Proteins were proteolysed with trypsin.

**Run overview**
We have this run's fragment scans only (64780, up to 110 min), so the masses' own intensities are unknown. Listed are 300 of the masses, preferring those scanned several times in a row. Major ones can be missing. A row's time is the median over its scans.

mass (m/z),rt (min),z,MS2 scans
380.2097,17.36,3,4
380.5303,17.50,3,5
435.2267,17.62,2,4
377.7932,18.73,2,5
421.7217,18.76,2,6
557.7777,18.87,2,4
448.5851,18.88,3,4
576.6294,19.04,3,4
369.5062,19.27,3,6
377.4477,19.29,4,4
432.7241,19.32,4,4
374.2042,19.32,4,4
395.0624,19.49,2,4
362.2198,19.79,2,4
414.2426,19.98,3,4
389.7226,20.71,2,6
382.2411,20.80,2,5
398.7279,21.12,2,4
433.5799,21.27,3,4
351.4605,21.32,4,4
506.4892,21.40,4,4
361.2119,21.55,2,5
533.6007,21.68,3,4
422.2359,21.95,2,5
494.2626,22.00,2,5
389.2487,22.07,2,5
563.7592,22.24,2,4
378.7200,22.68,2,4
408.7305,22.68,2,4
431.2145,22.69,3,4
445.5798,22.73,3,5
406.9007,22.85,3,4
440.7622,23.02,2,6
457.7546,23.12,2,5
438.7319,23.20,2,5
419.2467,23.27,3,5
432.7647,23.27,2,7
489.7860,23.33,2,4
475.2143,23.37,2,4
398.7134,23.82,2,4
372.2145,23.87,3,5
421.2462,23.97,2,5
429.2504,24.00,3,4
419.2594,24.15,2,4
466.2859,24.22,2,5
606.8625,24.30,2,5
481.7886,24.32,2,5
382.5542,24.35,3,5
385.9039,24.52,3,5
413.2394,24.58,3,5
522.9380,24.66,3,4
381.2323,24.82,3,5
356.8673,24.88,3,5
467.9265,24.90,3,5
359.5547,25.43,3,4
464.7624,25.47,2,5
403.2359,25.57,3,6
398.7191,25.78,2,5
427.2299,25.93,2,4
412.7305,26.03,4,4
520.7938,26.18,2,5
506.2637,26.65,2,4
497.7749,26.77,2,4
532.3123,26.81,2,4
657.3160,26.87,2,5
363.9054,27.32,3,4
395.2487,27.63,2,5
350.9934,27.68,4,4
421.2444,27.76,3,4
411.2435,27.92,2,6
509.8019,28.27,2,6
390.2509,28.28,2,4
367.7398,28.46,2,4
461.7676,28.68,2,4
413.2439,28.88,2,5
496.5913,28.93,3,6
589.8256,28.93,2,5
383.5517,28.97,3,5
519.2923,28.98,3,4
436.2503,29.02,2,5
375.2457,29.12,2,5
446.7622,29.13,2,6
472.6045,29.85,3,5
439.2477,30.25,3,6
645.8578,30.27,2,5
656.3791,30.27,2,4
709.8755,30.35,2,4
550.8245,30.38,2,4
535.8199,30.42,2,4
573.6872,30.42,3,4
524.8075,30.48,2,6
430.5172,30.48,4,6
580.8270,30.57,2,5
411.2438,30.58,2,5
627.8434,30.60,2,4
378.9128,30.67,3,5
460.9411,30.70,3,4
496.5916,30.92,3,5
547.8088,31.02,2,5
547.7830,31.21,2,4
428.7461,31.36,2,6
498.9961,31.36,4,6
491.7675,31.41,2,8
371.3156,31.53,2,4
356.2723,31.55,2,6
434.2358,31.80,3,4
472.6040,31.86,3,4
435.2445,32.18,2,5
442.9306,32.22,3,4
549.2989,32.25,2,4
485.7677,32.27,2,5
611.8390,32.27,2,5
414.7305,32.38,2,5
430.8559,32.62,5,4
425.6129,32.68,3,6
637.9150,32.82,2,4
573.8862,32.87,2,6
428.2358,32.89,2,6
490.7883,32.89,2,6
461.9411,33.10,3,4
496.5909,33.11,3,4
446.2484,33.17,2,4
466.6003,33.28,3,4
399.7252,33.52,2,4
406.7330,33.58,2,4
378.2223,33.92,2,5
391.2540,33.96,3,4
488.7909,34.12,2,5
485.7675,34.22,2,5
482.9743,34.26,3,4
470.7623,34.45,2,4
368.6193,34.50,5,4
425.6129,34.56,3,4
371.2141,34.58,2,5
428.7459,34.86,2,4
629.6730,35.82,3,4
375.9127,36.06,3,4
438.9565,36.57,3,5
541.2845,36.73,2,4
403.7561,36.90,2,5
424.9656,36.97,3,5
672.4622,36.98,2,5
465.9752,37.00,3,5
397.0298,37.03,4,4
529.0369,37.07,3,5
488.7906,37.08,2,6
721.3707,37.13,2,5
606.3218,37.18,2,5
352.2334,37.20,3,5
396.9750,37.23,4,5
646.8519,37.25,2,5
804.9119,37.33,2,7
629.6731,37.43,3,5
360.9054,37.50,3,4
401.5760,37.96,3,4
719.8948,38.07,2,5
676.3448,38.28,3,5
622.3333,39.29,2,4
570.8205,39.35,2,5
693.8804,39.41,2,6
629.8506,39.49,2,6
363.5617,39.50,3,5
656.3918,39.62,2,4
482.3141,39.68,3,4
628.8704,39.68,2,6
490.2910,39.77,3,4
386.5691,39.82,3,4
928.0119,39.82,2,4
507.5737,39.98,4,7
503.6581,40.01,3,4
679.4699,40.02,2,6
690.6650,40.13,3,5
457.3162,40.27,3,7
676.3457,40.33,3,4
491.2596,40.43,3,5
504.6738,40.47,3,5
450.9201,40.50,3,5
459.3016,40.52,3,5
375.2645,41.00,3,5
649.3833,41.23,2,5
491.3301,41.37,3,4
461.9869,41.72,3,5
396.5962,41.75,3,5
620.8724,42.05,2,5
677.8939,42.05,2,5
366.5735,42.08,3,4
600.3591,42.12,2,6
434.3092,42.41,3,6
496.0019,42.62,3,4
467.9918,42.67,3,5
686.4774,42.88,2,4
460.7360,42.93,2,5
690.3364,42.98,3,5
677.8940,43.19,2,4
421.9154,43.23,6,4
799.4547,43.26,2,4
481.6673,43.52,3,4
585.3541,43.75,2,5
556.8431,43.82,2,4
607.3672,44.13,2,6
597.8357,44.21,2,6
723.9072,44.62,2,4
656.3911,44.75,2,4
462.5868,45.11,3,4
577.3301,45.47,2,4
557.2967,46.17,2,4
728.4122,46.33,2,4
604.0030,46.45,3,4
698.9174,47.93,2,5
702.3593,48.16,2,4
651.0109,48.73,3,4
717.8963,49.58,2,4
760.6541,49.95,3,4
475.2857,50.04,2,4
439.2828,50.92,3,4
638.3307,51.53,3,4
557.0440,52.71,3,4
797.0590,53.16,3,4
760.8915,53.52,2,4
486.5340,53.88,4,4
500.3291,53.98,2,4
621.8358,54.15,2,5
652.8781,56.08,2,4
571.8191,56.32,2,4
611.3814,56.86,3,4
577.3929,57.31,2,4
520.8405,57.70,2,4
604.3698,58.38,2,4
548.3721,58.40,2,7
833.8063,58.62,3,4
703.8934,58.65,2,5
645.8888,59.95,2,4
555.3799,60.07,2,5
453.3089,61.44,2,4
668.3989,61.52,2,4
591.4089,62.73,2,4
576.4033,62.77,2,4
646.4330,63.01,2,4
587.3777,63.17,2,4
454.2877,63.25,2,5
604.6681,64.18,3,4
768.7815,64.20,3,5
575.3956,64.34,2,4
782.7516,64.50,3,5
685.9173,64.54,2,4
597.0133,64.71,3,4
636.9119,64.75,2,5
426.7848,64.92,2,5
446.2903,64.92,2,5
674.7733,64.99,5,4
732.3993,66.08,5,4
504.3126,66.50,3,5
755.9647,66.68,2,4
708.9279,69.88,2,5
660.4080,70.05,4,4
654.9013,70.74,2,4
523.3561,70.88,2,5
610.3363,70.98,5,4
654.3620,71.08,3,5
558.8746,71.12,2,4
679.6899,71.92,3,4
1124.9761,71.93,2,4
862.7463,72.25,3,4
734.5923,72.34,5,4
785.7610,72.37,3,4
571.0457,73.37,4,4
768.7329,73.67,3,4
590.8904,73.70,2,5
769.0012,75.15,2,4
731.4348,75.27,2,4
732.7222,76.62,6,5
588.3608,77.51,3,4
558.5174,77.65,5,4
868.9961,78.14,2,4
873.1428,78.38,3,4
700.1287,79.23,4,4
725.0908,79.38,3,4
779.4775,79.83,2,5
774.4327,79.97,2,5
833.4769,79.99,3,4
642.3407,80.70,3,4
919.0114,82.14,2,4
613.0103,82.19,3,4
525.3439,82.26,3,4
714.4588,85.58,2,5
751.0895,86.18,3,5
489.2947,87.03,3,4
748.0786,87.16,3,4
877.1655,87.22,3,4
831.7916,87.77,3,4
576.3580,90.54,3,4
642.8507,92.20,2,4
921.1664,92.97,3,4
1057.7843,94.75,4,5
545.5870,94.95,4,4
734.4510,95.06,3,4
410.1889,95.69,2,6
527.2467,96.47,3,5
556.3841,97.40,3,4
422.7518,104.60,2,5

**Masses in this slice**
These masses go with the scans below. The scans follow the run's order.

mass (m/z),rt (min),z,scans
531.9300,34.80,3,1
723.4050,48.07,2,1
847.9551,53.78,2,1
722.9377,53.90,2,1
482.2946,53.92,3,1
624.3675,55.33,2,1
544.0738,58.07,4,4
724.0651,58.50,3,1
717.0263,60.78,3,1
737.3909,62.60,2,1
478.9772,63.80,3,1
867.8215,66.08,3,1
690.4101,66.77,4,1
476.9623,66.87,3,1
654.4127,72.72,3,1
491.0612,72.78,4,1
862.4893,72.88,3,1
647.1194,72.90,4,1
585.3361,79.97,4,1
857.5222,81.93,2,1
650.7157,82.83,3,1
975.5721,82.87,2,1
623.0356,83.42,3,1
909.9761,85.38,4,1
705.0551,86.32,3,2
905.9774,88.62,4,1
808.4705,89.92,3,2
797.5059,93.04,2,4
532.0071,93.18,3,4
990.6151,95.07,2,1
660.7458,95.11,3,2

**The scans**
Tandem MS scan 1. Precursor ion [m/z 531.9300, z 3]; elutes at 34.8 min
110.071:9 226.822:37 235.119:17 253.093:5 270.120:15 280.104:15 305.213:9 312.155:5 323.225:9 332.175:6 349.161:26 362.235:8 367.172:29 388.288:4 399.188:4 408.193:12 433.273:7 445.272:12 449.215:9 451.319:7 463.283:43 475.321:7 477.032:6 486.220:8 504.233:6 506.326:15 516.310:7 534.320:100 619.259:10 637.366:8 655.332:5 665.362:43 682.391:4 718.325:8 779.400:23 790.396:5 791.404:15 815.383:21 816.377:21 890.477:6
Fragment ions:
270.120 → y3
367.172 → y4
504.233 → y5
619.259 → y6
718.325 → y7
815.383 → y8
408.193 → y8(2+)
362.235 → b1
463.283 → b2
534.320 → b3
665.362 → b4
779.400 → b5
349.161 → y4-H2O
399.188 → y8-H2O(2+)
445.272 → b2-H2O
516.310 → b3-H2O
506.326 → a3
637.366 → a4
235.119 → internal HP
253.093 → internal DH
312.155 → internal PVD
449.215 → internal PVDH
110.071 → imm. H
305.213 → tag ion
Possible peptides:
1. [TMTpro]-GTAMNPVDHPHGG [near certain]

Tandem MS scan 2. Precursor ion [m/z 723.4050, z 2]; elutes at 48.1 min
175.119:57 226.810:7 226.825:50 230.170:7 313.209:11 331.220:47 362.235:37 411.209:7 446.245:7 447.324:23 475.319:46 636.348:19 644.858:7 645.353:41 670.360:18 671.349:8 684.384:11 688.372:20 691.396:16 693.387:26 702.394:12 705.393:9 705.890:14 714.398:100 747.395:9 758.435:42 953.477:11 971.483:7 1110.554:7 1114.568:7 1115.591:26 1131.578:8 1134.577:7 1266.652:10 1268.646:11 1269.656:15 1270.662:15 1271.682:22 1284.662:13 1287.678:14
Fragment ions:
175.119 → y1
331.220 → y2
446.245 → y3
688.372 → y5
971.483 → y8
362.235 → b1
475.319 → b2
758.435 → b5
1115.591 → b8
1271.682 → b9
636.348 → b9(2+)
313.209 → y2-H2O
670.360 → y5-H2O
671.349 → y5-NH3
953.477 → y8-H2O
447.324 → a2
714.398 → p-H2O(2+)
Possible peptides:
1. [TMTpro]-GIPADLEDRR [near certain]

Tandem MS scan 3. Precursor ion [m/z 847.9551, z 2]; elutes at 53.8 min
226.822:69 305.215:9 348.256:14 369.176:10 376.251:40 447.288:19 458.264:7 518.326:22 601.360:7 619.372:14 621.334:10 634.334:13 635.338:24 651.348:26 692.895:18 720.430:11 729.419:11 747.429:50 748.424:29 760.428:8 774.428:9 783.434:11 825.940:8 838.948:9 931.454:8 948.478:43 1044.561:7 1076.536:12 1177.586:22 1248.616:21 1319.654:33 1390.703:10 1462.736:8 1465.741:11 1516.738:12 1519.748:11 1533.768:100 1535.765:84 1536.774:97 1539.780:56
Fragment ions:
651.348 → y5
948.478 → y8
1076.536 → y9
1177.586 → y10
1248.616 → y11
1319.654 → y12
376.251 → b1
447.288 → b2
518.326 → b3
619.372 → b4
747.429 → b5
1044.561 → b8
692.895 → b11(2+)
774.428 → b12(2+)
931.454 → y8-NH3
601.360 → b4-H2O
729.419 → b5-H2O
348.256 → a1
838.948 → p-H2O(2+)
369.176 → internal PAEA
305.215 → tag ion
Possible peptides:
1. [TMTpro]-AAATQPAEALRYE [near certain]

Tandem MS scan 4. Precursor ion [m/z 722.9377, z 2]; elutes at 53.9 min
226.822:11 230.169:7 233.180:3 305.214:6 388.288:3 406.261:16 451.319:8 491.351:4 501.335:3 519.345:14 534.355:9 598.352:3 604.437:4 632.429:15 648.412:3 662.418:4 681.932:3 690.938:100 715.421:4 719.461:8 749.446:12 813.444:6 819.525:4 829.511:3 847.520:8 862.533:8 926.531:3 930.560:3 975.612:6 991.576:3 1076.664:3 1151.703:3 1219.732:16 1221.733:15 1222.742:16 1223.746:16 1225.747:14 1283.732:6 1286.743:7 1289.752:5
Fragment ions:
451.319 → y1
598.352 → y2
813.444 → y4
926.531 → y5
406.261 → b1
519.345 → b2
632.429 → b3
719.461 → b4
847.520 → b5
534.355 → y2-CH4SO
662.418 → y3-CH4SO
749.446 → y4-CH4SO
862.533 → y5-CH4SO
975.612 → y6-CH4SO
501.335 → b2-H2O
829.511 → b5-H2O
930.560 → b6-CH4SO
491.351 → a2
604.437 → a3
819.525 → a5
690.938 → p-CH4SO(2+)
305.214 → tag ion
Possible peptides:
1. [TMTpro]-TILSQM[Oxidation]K[TMTpro] [near certain]

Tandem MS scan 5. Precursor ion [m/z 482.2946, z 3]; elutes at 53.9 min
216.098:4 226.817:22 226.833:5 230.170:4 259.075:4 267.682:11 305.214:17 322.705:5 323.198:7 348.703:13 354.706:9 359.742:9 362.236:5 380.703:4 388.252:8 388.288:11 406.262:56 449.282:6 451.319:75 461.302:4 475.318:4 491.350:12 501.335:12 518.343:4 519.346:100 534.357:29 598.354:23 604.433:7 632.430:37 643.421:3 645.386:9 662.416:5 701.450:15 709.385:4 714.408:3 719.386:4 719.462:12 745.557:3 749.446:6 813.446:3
Same neutral mass as scan 4, in a different charge state and at about the same time. Recurring here: that scan's b1, b2, b3, b4, y1, y2 and y4.
Fragment ions:
451.319 → y1
598.354 → y2
813.446 → y4
406.262 → b1
519.346 → b2
632.430 → b3
719.462 → b4
534.357 → y2-CH4SO
662.416 → y3-CH4SO
709.385 → y3-NH3
749.446 → y4-CH4SO
501.335 → b2-H2O
701.450 → b4-H2O
491.350 → a2
604.433 → a3
216.098 → internal SQ
305.214 → tag ion
Possible peptides:
1. [TMTpro]-TILSQM[Oxidation]K[TMTpro] [near certain]

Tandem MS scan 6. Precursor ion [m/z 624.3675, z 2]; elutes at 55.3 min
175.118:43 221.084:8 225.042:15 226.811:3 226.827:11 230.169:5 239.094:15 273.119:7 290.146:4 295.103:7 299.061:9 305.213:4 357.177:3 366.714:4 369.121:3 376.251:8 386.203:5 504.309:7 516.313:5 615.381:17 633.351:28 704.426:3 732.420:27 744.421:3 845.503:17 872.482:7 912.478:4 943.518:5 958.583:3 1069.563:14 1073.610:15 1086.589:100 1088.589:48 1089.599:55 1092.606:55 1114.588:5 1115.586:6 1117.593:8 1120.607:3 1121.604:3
Fragment ions:
175.118 → y1
290.146 → y2
516.313 → y4
615.381 → y5
744.421 → y6
872.482 → y7
376.251 → b1
504.309 → b2
633.351 → b3
732.420 → b4
845.503 → b5
958.583 → b6
1073.610 → b7
273.119 → y2-NH3
386.203 → y3-NH3
704.426 → a4
357.177 → internal QEV
305.213 → tag ion
Possible peptides:
1. [TMTpro]-AQEVLLDR [near certain]

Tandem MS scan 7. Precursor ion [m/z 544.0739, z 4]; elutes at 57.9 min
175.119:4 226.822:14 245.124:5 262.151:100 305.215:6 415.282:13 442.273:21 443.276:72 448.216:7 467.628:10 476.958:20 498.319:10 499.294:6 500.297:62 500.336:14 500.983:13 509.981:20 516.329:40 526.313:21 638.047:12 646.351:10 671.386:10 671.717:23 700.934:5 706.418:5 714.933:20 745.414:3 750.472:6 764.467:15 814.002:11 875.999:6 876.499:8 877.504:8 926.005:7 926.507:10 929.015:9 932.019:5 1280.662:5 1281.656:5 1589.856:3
Fragment ions:
175.119 → y1
262.151 → y2
448.216 → y4
646.351 → y6
745.414 → y7
1280.662 → y11
714.933 → b6(2+)
476.958 → b6(3+)
764.467 → b7(2+)
509.981 → b7(3+)
814.002 → b8(2+)
638.047 → b11(3+)
245.124 → y2-NH3
706.418 → b6-NH3(2+)
305.215 → tag ion
1281.656 → y11+i
Possible peptides:
1. [TMTpro]-K[TMTpro]RPFYQVVVADSR [near certain]

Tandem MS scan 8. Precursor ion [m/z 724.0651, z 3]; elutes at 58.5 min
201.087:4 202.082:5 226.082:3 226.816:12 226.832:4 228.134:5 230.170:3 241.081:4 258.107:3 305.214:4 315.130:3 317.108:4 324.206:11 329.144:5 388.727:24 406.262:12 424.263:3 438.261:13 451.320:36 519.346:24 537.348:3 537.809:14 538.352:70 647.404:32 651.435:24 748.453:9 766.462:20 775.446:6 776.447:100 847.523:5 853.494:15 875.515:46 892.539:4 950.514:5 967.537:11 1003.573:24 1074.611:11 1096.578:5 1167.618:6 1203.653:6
Fragment ions:
451.320 → y1
538.352 → y2
651.435 → y3
766.462 → y4
853.494 → y5
967.537 → y6
1096.578 → y7
1167.618 → y8
406.262 → b1
519.346 → b2
647.404 → b3
776.447 → b4
875.515 → b5
1003.573 → b6
1074.611 → b7
1203.653 → b8
748.453 → y4-H2O
950.514 → y6-NH3
847.523 → a5
201.087 → internal AE
202.082 → internal NS
228.134 → internal VQ
258.107 → internal QE
315.130 → internal AEN
317.108 → internal NSD
329.144 → internal QAE
305.214 → tag ion
Possible peptides:
1. [TMTpro]-TLQEVQAENSDLSK[TMTpro] [near certain]

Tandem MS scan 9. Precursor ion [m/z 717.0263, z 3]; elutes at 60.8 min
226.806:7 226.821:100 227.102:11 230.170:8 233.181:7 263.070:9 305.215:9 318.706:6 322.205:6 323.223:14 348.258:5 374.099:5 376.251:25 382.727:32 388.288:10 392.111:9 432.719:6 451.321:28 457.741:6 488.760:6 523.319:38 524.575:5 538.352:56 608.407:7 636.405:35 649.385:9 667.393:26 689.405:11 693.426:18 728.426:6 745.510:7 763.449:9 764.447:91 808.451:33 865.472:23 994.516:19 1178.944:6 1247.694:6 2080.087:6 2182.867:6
Fragment ions:
451.321 → y1
538.352 → y2
667.393 → y3
764.447 → y4
382.727 → y4(2+)
376.251 → b1
523.319 → b2
636.405 → b3
693.426 → b4
808.451 → b5
865.472 → b6
994.516 → b7
649.385 → y3-H2O
348.258 → a1
608.407 → a3
227.102 → internal EP
263.070 → internal M[Oxidation]D
374.099 → internal EM[Oxidation]D-H2O
392.111 → internal EM[Oxidation]D
305.215 → tag ion
Possible peptides:
1. [TMTpro]-AFLGDGEM[Oxidation]DEPESK[TMTpro] [near certain]

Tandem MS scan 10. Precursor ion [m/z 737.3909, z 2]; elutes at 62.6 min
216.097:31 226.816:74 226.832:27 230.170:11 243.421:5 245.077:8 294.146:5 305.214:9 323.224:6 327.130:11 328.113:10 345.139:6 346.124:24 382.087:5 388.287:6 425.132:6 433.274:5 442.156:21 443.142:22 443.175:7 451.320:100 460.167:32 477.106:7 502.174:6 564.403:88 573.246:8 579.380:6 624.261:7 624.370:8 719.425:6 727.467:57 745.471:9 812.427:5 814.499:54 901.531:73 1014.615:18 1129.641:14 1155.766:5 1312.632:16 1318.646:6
Fragment ions:
451.320 → y1
564.403 → y2
727.467 → y3
814.499 → y4
901.531 → y5
1014.615 → y6
1129.641 → y7
216.097 → b2
345.139 → b3
460.167 → b4
573.246 → b5
327.130 → b3-H2O
328.113 → b3-NH3
442.156 → b4-H2O
443.142 → b4-NH3
245.077 → internal ED
346.124 → internal TED
305.214 → tag ion
Possible peptides:
1. NTEDLSSYLK[TMTpro] [near certain]

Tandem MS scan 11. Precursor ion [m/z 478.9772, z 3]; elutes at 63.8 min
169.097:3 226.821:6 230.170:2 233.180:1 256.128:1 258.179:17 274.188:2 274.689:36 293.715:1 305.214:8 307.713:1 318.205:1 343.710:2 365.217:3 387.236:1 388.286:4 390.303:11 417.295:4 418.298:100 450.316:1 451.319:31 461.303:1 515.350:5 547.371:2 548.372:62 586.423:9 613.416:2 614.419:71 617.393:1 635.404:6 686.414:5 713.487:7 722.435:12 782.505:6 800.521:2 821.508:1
Fragment ions:
451.319 → y1
548.372 → y2
274.689 → y2(2+)
635.404 → y3
318.205 → y3(2+)
722.435 → y4
821.508 → y5
418.298 → b1
515.350 → b2
614.419 → b3
713.487 → b4
800.521 → b5
617.393 → y3-H2O
782.505 → b5-H2O
390.303 → a1
586.423 → a3
305.214 → tag ion
Possible peptides:
1. [TMTpro]-IPVVSSPK[TMTpro] [near certain]

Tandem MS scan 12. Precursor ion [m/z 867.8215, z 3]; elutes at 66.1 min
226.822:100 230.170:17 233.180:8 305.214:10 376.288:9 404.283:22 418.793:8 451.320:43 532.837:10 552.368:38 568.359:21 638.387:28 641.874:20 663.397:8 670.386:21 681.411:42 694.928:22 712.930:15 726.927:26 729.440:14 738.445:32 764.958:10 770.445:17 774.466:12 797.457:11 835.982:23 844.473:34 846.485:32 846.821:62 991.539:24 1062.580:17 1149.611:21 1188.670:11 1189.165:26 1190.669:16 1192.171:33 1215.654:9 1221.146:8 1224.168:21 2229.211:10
Fragment ions:
451.320 → y1
552.368 → y2
681.411 → y3
844.473 → y4
991.539 → y5
1062.580 → y6
1149.611 → y7
404.283 → b1
418.793 → b2(2+)
532.837 → b5(2+)
568.359 → b6(2+)
641.874 → b7(2+)
670.386 → b8(2+)
726.927 → b9(2+)
770.445 → b10(2+)
663.397 → y3-H2O
797.457 → b11-NH3(2+)
376.288 → a1
846.485 → p-CH4SO(3+)
305.214 → tag ion
846.821 → p-CH4SO(3+)+i
Possible peptides:
1. [TMTpro]-VK[TMTpro]GGNAM[Oxidation]GLSAFYETK[TMTpro] [near certain]

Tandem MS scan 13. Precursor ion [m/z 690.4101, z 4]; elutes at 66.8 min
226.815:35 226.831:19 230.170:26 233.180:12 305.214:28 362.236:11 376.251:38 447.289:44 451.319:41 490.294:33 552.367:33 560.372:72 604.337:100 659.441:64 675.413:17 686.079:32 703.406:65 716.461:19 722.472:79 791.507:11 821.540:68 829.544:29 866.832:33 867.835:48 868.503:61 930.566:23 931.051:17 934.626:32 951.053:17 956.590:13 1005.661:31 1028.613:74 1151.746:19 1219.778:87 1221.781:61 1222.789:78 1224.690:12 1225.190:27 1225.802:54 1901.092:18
Fragment ions:
451.319 → y1
791.507 → y4
1028.613 → y12(2+)
686.079 → y12(3+)
362.236 → b1
490.294 → b2
604.337 → b3
703.406 → b4
675.413 → a4
305.214 → tag ion
Possible peptides:
1. [TMTpro]-GQNVPVVFFNK[TMTpro]EPSRK[TMTpro] [very likely]

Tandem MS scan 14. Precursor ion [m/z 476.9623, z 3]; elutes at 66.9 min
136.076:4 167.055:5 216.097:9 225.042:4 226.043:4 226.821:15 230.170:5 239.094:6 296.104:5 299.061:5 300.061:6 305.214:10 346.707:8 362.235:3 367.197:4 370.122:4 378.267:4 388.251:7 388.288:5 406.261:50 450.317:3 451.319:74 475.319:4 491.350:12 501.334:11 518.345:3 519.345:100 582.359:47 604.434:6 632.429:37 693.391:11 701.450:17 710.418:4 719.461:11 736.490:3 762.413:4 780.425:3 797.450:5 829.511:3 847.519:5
Compared with scan 4, the neutral mass is about 16.00 Da lighter. Recurring here: scan 4's b1, b2, b3, b4, b5 and y1. Shifted by that mass: that scan's y2 to 582.359, y4 to 797.450.
Fragment ions:
451.319 → y1
582.359 → y2
710.418 → y3
797.450 → y4
406.261 → b1
519.345 → b2
632.429 → b3
719.461 → b4
847.519 → b5
693.391 → y3-NH3
780.425 → y4-NH3
501.334 → b2-H2O
701.450 → b4-H2O
829.511 → b5-H2O
378.267 → a1
491.350 → a2
604.434 → a3
216.097 → internal SQ
305.214 → tag ion
Possible peptides:
1. [TMTpro]-TILSQMK[TMTpro] [near certain]

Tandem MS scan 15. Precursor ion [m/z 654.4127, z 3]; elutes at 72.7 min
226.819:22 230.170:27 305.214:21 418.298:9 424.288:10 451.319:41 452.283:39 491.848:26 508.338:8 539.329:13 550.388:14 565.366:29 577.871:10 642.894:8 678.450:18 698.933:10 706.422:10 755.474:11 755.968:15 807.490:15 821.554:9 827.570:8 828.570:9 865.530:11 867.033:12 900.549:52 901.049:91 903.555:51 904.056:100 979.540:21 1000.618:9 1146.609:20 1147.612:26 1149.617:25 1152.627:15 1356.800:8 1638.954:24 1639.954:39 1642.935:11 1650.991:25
Fragment ions:
451.319 → y1
550.388 → y2
491.848 → y3(2+)
577.871 → y5(2+)
698.933 → y7(2+)
755.474 → y8(2+)
452.283 → b1
565.366 → b2
678.450 → b3
807.490 → b4
979.540 → b6
706.422 → b7(2+)
424.288 → a1
305.214 → tag ion
Possible peptides:
1. [TMTpro]-FLLEGDK[TMTpro]VK[TMTpro] [near certain]

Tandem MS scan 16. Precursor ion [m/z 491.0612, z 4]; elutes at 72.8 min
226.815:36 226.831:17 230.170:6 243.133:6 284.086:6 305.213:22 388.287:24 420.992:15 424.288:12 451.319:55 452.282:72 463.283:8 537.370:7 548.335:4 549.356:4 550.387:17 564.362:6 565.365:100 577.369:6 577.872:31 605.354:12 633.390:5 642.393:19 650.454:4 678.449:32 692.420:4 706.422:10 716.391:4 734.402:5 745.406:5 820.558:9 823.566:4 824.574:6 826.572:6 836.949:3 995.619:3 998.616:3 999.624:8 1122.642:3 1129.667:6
Same neutral mass as scan 15, in a different charge state and at about the same time. The peaks in common include that scan's b1, b2, b3, b7(2+), y1, y2 and y5(2+).
Fragment ions:
451.319 → y1
550.387 → y2
549.356 → y4(2+)
577.872 → y5(2+)
642.393 → y6(2+)
452.282 → b1
565.365 → b2
678.449 → b3
706.422 → b7(2+)
633.390 → y6-H2O(2+)
424.288 → a1
537.370 → a2
650.454 → a3
243.133 → internal LE
548.335 → internal DK[TMTpro]
605.354 → internal GDK[TMTpro]
734.402 → internal EGDK[TMTpro]
305.213 → tag ion
Possible peptides:
1. [TMTpro]-FLLEGDK[TMTpro]VK[TMTpro] [near certain]

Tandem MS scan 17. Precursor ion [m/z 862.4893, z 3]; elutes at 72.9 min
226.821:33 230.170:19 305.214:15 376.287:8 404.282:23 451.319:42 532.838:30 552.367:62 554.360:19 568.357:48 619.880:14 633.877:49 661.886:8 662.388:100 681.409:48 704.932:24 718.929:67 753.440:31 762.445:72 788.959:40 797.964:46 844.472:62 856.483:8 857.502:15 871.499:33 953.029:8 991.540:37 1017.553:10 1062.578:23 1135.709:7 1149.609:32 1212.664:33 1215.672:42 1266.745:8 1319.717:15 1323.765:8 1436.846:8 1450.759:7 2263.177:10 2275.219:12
Against scan 12, the neutral mass is about 16.00 Da lighter. Recurring here: scan 12's b6(2+), y1, y2, y3, y4, y5, y6 and y7. Shifted by that mass, divided by the ion's charge: that scan's b7(2+) to 633.877, b8(2+) to 662.388, b9(2+) to 718.929, b10(2+) to 762.445.
Fragment ions:
451.319 → y1
552.367 → y2
681.409 → y3
844.472 → y4
991.540 → y5
1062.578 → y6
1149.609 → y7
1319.717 → y9
1450.759 → y10
404.282 → b1
532.838 → b5(2+)
1135.709 → b6
568.357 → b6(2+)
1266.745 → b7
633.877 → b7(2+)
1323.765 → b8
662.388 → b8(2+)
1436.846 → b9
718.929 → b9(2+)
762.445 → b10(2+)
797.964 → b11(2+)
871.499 → b12(2+)
953.029 → b13(2+)
1017.553 → b14(2+)
753.440 → b10-H2O(2+)
788.959 → b11-H2O(2+)
376.287 → a1
856.483 → p-H2O(3+)
305.214 → tag ion
Possible peptides:
1. [TMTpro]-VK[TMTpro]GGNAMGLSAFYETK[TMTpro] [near certain]

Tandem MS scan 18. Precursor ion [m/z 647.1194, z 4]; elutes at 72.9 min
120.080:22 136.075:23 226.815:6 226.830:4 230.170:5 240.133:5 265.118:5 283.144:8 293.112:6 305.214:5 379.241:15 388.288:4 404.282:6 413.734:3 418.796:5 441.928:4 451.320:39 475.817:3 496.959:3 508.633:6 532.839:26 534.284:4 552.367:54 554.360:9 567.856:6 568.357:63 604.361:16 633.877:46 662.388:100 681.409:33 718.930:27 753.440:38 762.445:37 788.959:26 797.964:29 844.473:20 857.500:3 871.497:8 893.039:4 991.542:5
Same neutral mass as scan 17, in a different charge state and at about the same time. Recurring here: that scan's b10(2+), b11(2+), b12(2+), y1, y2, y3, y4 and y5.
Fragment ions:
451.320 → y1
552.367 → y2
681.409 → y3
844.473 → y4
991.542 → y5
404.282 → b1
418.796 → b2(2+)
475.817 → b4(2+)
532.839 → b5(2+)
568.357 → b6(2+)
633.877 → b7(2+)
662.388 → b8(2+)
718.930 → b9(2+)
762.445 → b10(2+)
797.964 → b11(2+)
871.497 → b12(2+)
413.734 → y4-H2O(2+)
753.440 → b10-H2O(2+)
788.959 → b11-H2O(2+)
265.118 → internal YE-CO
293.112 → internal YE
120.080 → imm. F
136.075 → imm. Y
305.214 → tag ion
Possible peptides:
1. [TMTpro]-VK[TMTpro]GGNAMGLSAFYETK[TMTpro] [near certain]

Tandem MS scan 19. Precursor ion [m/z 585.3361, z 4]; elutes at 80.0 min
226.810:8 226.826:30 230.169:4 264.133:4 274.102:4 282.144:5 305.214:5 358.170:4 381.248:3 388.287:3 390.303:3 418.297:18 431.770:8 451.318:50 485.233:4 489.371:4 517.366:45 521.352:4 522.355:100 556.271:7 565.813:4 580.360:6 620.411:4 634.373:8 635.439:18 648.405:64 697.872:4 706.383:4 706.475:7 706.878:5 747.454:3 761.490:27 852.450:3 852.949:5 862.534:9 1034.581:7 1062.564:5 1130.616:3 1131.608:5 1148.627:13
Fragment ions:
451.318 → y1
522.355 → y2
635.439 → y3
706.475 → y4
418.297 → b1
517.366 → b2
648.405 → b3
761.490 → b4
862.534 → b5
1034.581 → b7
1148.627 → b8
1130.616 → b8-H2O
1131.608 → b8-NH3
390.303 → a1
489.371 → a2
620.411 → a3
274.102 → internal TGD
358.170 → internal TANA
485.233 → internal PTTAN
556.271 → internal PTTANA
305.214 → tag ion
Possible peptides:
1. [TMTpro]-LVMLTGDNPTTANAIAK[TMTpro] [near certain]

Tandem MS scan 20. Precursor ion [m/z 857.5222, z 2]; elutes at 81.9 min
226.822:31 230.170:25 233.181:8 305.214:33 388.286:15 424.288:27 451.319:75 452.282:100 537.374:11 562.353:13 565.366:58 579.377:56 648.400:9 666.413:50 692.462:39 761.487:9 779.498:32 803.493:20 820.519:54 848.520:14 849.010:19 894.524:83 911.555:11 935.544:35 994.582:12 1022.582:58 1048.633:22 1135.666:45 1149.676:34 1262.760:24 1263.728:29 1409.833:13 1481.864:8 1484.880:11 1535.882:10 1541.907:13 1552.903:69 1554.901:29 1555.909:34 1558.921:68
Fragment ions:
451.319 → y1
579.377 → y2
692.462 → y3
820.519 → y4
935.544 → y5
1048.633 → y6
1149.676 → y7
1262.760 → y8
452.282 → b1
565.366 → b2
666.413 → b3
779.498 → b4
894.524 → b5
1022.582 → b6
1135.666 → b7
1263.728 → b8
562.353 → y2-NH3
803.493 → y4-NH3
648.400 → b3-H2O
761.487 → b4-H2O
424.288 → a1
537.374 → a2
994.582 → a6
848.520 → p-H2O(2+)
849.010 → p-NH3(2+)
305.214 → tag ion
Possible peptides:
1. [TMTpro]-FITLDQLQK[TMTpro] [near certain]

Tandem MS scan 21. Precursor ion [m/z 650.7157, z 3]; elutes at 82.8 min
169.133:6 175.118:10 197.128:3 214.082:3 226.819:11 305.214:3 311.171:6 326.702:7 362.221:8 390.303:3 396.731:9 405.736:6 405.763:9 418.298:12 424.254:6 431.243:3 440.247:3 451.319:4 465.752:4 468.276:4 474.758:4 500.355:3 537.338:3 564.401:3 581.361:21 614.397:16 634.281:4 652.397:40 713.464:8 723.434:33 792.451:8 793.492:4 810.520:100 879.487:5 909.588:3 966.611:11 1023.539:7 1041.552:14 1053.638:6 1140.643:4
Fragment ions:
175.118 → y1
500.355 → y4
614.397 → y5
713.464 → y6
810.520 → y7
405.763 → y7(2+)
909.588 → y8
966.611 → y9
1053.638 → y10
418.298 → b1
581.361 → b2
652.397 → b3
723.434 → b4
1041.552 → b8
793.492 → y7-NH3
792.451 → b5-H2O
879.487 → b6-H2O
1023.539 → b8-H2O
390.303 → a1
169.133 → internal VP-CO
197.128 → internal VP
311.171 → internal PVN
424.254 → internal PVNL
537.338 → internal PVNLL
305.214 → tag ion
Possible peptides:
1. [TMTpro]-LYAASSSGVPVNLLVR [near certain]

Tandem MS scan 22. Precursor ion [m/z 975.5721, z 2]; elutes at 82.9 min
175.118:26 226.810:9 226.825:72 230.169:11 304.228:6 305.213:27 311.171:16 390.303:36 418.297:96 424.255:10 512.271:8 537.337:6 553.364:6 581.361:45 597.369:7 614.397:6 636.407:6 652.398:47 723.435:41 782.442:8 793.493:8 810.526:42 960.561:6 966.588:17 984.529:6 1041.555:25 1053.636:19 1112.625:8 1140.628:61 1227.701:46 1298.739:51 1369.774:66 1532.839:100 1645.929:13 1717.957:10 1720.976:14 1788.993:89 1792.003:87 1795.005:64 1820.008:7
The same neutral mass as scan 21, in a different charge state and at about the same time. Recurring here: scan 21's b1, b2, b3, b4, b8, y1, y5 and y10.
Fragment ions:
175.118 → y1
614.397 → y5
1053.636 → y10
1227.701 → y12
1298.739 → y13
1369.774 → y14
1532.839 → y15
418.297 → b1
581.361 → b2
652.398 → b3
723.435 → b4
984.529 → b7
1041.555 → b8
1140.628 → b9
597.369 → y5-NH3
793.493 → y7-NH3
390.303 → a1
553.364 → a2
1112.625 → a9
311.171 → internal PVN
424.255 → internal PVNL
537.337 → internal PVNLL
636.407 → internal PVNLLV
305.213 → tag ion
Possible peptides:
1. [TMTpro]-LYAASSSGVPVNLLVR [near certain]

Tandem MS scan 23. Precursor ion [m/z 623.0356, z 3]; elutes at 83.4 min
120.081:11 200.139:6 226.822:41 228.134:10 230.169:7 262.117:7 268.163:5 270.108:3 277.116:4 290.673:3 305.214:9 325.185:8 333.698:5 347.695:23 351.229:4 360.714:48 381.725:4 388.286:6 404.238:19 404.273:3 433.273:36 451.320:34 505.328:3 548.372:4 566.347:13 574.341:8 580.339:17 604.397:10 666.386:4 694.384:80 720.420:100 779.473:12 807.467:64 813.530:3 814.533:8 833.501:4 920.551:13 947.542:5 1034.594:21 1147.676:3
Fragment ions:
451.320 → y1
566.347 → y2
720.420 → y4
360.714 → y4(2+)
833.501 → y5
947.542 → y6
433.273 → b1
580.339 → b2
694.384 → b3
807.467 → b4
920.551 → b5
1034.594 → b6
1147.676 → b7
666.386 → a3
779.473 → a4
200.139 → internal NL-CO
228.134 → internal NL
262.117 → internal FN
268.163 → internal LPG
270.108 → internal PGD
325.185 → internal NLP
120.081 → imm. F
305.214 → tag ion
Possible peptides:
1. [TMTpro]-QFNLLNLPGDK[TMTpro] [near certain]

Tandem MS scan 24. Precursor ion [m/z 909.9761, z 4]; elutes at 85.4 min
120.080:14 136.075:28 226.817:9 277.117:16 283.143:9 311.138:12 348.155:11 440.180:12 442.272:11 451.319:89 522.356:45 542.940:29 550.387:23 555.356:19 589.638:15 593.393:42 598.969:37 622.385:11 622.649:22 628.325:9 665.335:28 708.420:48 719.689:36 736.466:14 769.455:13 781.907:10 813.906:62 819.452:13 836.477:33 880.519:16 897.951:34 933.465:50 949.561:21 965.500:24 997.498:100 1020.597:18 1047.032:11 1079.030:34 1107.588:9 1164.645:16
Fragment ions:
451.319 → y1
522.356 → y2
593.393 → y3
708.420 → y4
836.477 → y5
949.561 → y6
1020.597 → y7
442.272 → b1
555.356 → b2
880.519 → b5
1164.645 → b7
813.906 → b11(2+)
542.940 → b11(3+)
897.951 → b13(2+)
598.969 → b13(3+)
933.465 → b14(2+)
622.649 → b14(3+)
997.498 → b15(2+)
665.335 → b15(3+)
1079.030 → b16(2+)
719.689 → b16(3+)
819.452 → y5-NH3
277.117 → internal FE
283.143 → internal YF-CO
311.138 → internal YF
348.155 → internal FEA
440.180 → internal YFE
120.080 → imm. F
136.075 → imm. Y
Possible peptides:
1. [TMTpro]-HLPLDFHPM[Oxidation]AM[Oxidation]PAAQYFEAIALQDAAK[TMTpro] [near certain]

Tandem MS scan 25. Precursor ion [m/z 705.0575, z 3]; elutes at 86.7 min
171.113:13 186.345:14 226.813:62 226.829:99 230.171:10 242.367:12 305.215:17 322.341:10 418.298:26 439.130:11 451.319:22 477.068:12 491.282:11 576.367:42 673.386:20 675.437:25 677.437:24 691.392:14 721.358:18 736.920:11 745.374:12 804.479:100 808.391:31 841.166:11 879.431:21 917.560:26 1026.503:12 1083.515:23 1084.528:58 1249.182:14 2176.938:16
Fragment ions:
721.358 → y6
808.391 → y7
879.431 → y8
1026.503 → y9
1083.515 → y10
418.298 → b1
576.367 → b3
675.437 → b4
804.479 → b5
917.560 → b6
171.113 → internal AV
305.215 → tag ion
Possible peptides:
1. [TMTpro]-ISAVEIIGFASPTYQGR [near certain]

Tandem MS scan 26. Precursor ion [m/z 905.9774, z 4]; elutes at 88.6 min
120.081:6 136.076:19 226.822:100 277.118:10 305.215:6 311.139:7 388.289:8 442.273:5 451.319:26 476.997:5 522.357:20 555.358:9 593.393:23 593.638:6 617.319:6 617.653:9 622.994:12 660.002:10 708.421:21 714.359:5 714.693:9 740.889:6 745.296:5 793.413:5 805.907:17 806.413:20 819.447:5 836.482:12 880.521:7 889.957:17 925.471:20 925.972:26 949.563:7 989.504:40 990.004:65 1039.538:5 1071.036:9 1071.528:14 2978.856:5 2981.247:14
Relative to scan 24, this peptide measures about 15.99 Da lighter. The peaks in common include scan 24's b2, b5, y1, y2, y3, y4, y5 and y6. Moved by the same mass, divided by the ion's charge: scan 24's b11(2+) to 805.907, b13(2+) to 889.957, b13(3+) to 593.638, b14(2+) to 925.471, b14(3+) to 617.319.
Fragment ions:
451.319 → y1
522.357 → y2
593.393 → y3
708.421 → y4
836.482 → y5
949.563 → y6
442.273 → b1
555.358 → b2
880.521 → b5
805.907 → b11(2+)
889.957 → b13(2+)
593.638 → b13(3+)
925.471 → b14(2+)
617.319 → b14(3+)
989.504 → b15(2+)
660.002 → b15(3+)
1071.036 → b16(2+)
714.359 → b16(3+)
819.447 → y5-NH3
277.118 → internal FE
311.139 → internal YF
120.081 → imm. F
136.076 → imm. Y
305.215 → tag ion
617.653 → b14(3+)+i
714.693 → b16(3+)+i
806.413 → b11(2+)+i
925.972 → b14(2+)+i
990.004 → b15(2+)+i
Possible peptides:
1. [TMTpro]-HLPLDFHPM[Oxidation]AMPAAQYFEAIALQDAAK[TMTpro] [toss-up]
2. [TMTpro]-HLPLDFHPMAM[Oxidation]PAAQYFEAIALQDAAK[TMTpro] [toss-up]

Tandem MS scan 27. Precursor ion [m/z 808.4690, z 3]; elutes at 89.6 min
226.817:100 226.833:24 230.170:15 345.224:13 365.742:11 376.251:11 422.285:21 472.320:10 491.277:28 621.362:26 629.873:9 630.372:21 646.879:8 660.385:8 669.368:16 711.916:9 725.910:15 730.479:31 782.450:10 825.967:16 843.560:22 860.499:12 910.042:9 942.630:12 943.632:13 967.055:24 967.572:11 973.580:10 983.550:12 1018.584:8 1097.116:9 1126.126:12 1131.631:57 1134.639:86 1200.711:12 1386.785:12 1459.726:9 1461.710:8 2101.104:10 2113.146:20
Fragment ions:
345.224 → y3
660.385 → y6
860.499 → y8
973.580 → y9
1200.711 → y12
1386.785 → y14
910.042 → y15(2+)
967.055 → y16(2+)
376.251 → b1
491.277 → b2
669.368 → b8(2+)
725.910 → b9(2+)
782.450 → b10(2+)
825.967 → b11(2+)
983.550 → b14(2+)
Possible peptides:
1. [TMTpro]-ADNK[TMTpro]GEGGILSLMALAVR [near certain]

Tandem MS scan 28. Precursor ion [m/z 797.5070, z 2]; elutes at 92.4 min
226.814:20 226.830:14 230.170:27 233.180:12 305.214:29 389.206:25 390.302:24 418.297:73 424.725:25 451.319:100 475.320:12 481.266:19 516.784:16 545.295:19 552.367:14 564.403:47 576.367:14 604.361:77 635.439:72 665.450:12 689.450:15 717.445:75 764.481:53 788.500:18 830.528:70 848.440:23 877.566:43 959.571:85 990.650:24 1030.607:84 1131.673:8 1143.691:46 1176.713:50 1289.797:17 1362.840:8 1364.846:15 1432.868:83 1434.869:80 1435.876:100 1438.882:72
Fragment ions:
451.319 → y1
564.403 → y2
635.439 → y3
764.481 → y4
877.566 → y5
990.650 → y6
1176.713 → y8
418.297 → b1
475.320 → b2
604.361 → b3
717.445 → b4
830.528 → b5
959.571 → b6
1030.607 → b7
1143.691 → b8
390.302 → a1
576.367 → a3
689.450 → a4
788.500 → p-H2O(2+)
305.214 → tag ion
Possible peptides:
1. [TMTpro]-LGELLEALK[TMTpro] [near certain]

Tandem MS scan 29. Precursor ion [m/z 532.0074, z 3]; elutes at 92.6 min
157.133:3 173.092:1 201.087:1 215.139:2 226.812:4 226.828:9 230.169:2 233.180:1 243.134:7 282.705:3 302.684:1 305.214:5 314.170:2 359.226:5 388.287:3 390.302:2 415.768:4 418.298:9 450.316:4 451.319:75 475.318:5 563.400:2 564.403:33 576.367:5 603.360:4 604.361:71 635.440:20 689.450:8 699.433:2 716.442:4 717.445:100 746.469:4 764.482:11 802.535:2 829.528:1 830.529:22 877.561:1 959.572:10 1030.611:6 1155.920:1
Same neutral mass as scan 28, at another charge and at about the same time. Recurring here: scan 28's b5, b6, b7, y1, y2, y3, y4 and y5.
Fragment ions:
451.319 → y1
564.403 → y2
282.705 → y2(2+)
635.440 → y3
764.482 → y4
877.561 → y5
418.298 → b1
475.318 → b2
604.361 → b3
717.445 → b4
830.529 → b5
959.572 → b6
1030.611 → b7
746.469 → y4-H2O
699.433 → b4-H2O
390.302 → a1
576.367 → a3
689.450 → a4
802.535 → a5
173.092 → internal EA-CO
201.087 → internal EA
215.139 → internal EL-CO
243.134 → internal EL
314.170 → internal LEA
305.214 → tag ion
Possible peptides:
1. [TMTpro]-LGELLEALK[TMTpro] [near certain]

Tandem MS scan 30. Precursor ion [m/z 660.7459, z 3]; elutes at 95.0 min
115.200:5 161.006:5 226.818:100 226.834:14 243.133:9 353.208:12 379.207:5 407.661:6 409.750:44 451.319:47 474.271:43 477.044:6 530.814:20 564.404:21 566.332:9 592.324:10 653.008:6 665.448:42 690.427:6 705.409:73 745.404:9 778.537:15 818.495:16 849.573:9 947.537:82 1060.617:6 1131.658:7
Fragment ions:
451.319 → y1
564.404 → y2
665.448 → y3
778.537 → y4
849.573 → y5
592.324 → b3
705.409 → b4
818.495 → b5
947.537 → b6
1060.617 → b7
1131.658 → b8
243.133 → internal LE
Possible peptides:
1. [TMTpro]-TDALLEIAAITLK[TMTpro] [near certain]

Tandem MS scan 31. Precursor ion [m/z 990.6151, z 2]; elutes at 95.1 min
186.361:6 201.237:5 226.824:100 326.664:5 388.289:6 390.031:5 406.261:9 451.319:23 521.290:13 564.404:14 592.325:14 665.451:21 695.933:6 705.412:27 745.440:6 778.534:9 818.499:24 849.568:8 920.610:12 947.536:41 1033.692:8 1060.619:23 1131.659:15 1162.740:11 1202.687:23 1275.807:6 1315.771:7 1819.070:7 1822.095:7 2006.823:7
Same neutral mass as scan 30, at another charge and at about the same time. The peaks in common include that scan's b6, b7, b8, y1, y2, y3, y4 and y5.
Fragment ions:
451.319 → y1
564.404 → y2
665.451 → y3
778.534 → y4
849.568 → y5
920.610 → y6
1033.692 → y7
1162.740 → y8
1275.807 → y9
406.261 → b1
521.290 → b2
592.325 → b3
705.412 → b4
818.499 → b5
947.536 → b6
1060.619 → b7
1131.659 → b8
1202.687 → b9
1315.771 → b10
Possible peptides:
1. [TMTpro]-TDALLEIAAITLK[TMTpro] [near certain]

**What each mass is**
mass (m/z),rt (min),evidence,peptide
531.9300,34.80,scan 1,[TMTpro]-GTAMNPVDHPHGG
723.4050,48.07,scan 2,[TMTpro]-GIPADLEDRR
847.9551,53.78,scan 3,[TMTpro]-AAATQPAEALRYE
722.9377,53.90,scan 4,[TMTpro]-TILSQM[Oxidation]K[TMTpro]
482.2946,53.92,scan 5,[TMTpro]-TILSQM[Oxidation]K[TMTpro]
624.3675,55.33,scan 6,[TMTpro]-AQEVLLDR
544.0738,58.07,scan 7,[TMTpro]-K[TMTpro]RPFYQVVVADSR
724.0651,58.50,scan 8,[TMTpro]-TLQEVQAENSDLSK[TMTpro]
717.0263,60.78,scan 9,[TMTpro]-AFLGDGEM[Oxidation]DEPESK[TMTpro]
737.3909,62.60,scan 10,NTEDLSSYLK[TMTpro]
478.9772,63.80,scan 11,[TMTpro]-IPVVSSPK[TMTpro]
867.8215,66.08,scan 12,[TMTpro]-VK[TMTpro]GGNAM[Oxidation]GLSAFYETK[TMTpro]
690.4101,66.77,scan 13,[TMTpro]-GQNVPVVFFNK[TMTpro]EPSRK[TMTpro]
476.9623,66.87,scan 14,[TMTpro]-TILSQMK[TMTpro]
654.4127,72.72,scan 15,[TMTpro]-FLLEGDK[TMTpro]VK[TMTpro]
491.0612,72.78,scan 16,[TMTpro]-FLLEGDK[TMTpro]VK[TMTpro]
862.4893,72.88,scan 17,[TMTpro]-VK[TMTpro]GGNAMGLSAFYETK[TMTpro]
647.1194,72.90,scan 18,[TMTpro]-VK[TMTpro]GGNAMGLSAFYETK[TMTpro]
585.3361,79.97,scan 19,[TMTpro]-LVMLTGDNPTTANAIAK[TMTpro]
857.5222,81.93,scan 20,[TMTpro]-FITLDQLQK[TMTpro]
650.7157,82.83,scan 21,[TMTpro]-LYAASSSGVPVNLLVR
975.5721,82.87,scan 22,[TMTpro]-LYAASSSGVPVNLLVR
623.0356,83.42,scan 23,[TMTpro]-QFNLLNLPGDK[TMTpro]
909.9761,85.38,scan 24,[TMTpro]-HLPLDFHPM[Oxidation]AM[Oxidation]PAAQYFEAIALQDAAK[TMTpro]
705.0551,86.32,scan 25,[TMTpro]-ISAVEIIGFASPTYQGR
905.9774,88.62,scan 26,[TMTpro]-HLPLDFHPM[Oxidation]AMPAAQYFEAIALQDAAK[TMTpro] (site uncertain)
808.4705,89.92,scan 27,[TMTpro]-ADNK[TMTpro]GEGGILSLMALAVR
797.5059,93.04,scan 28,[TMTpro]-LGELLEALK[TMTpro]
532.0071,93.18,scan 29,[TMTpro]-LGELLEALK[TMTpro]
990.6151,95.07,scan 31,[TMTpro]-TDALLEIAAITLK[TMTpro]
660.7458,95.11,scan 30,[TMTpro]-TDALLEIAAITLK[TMTpro]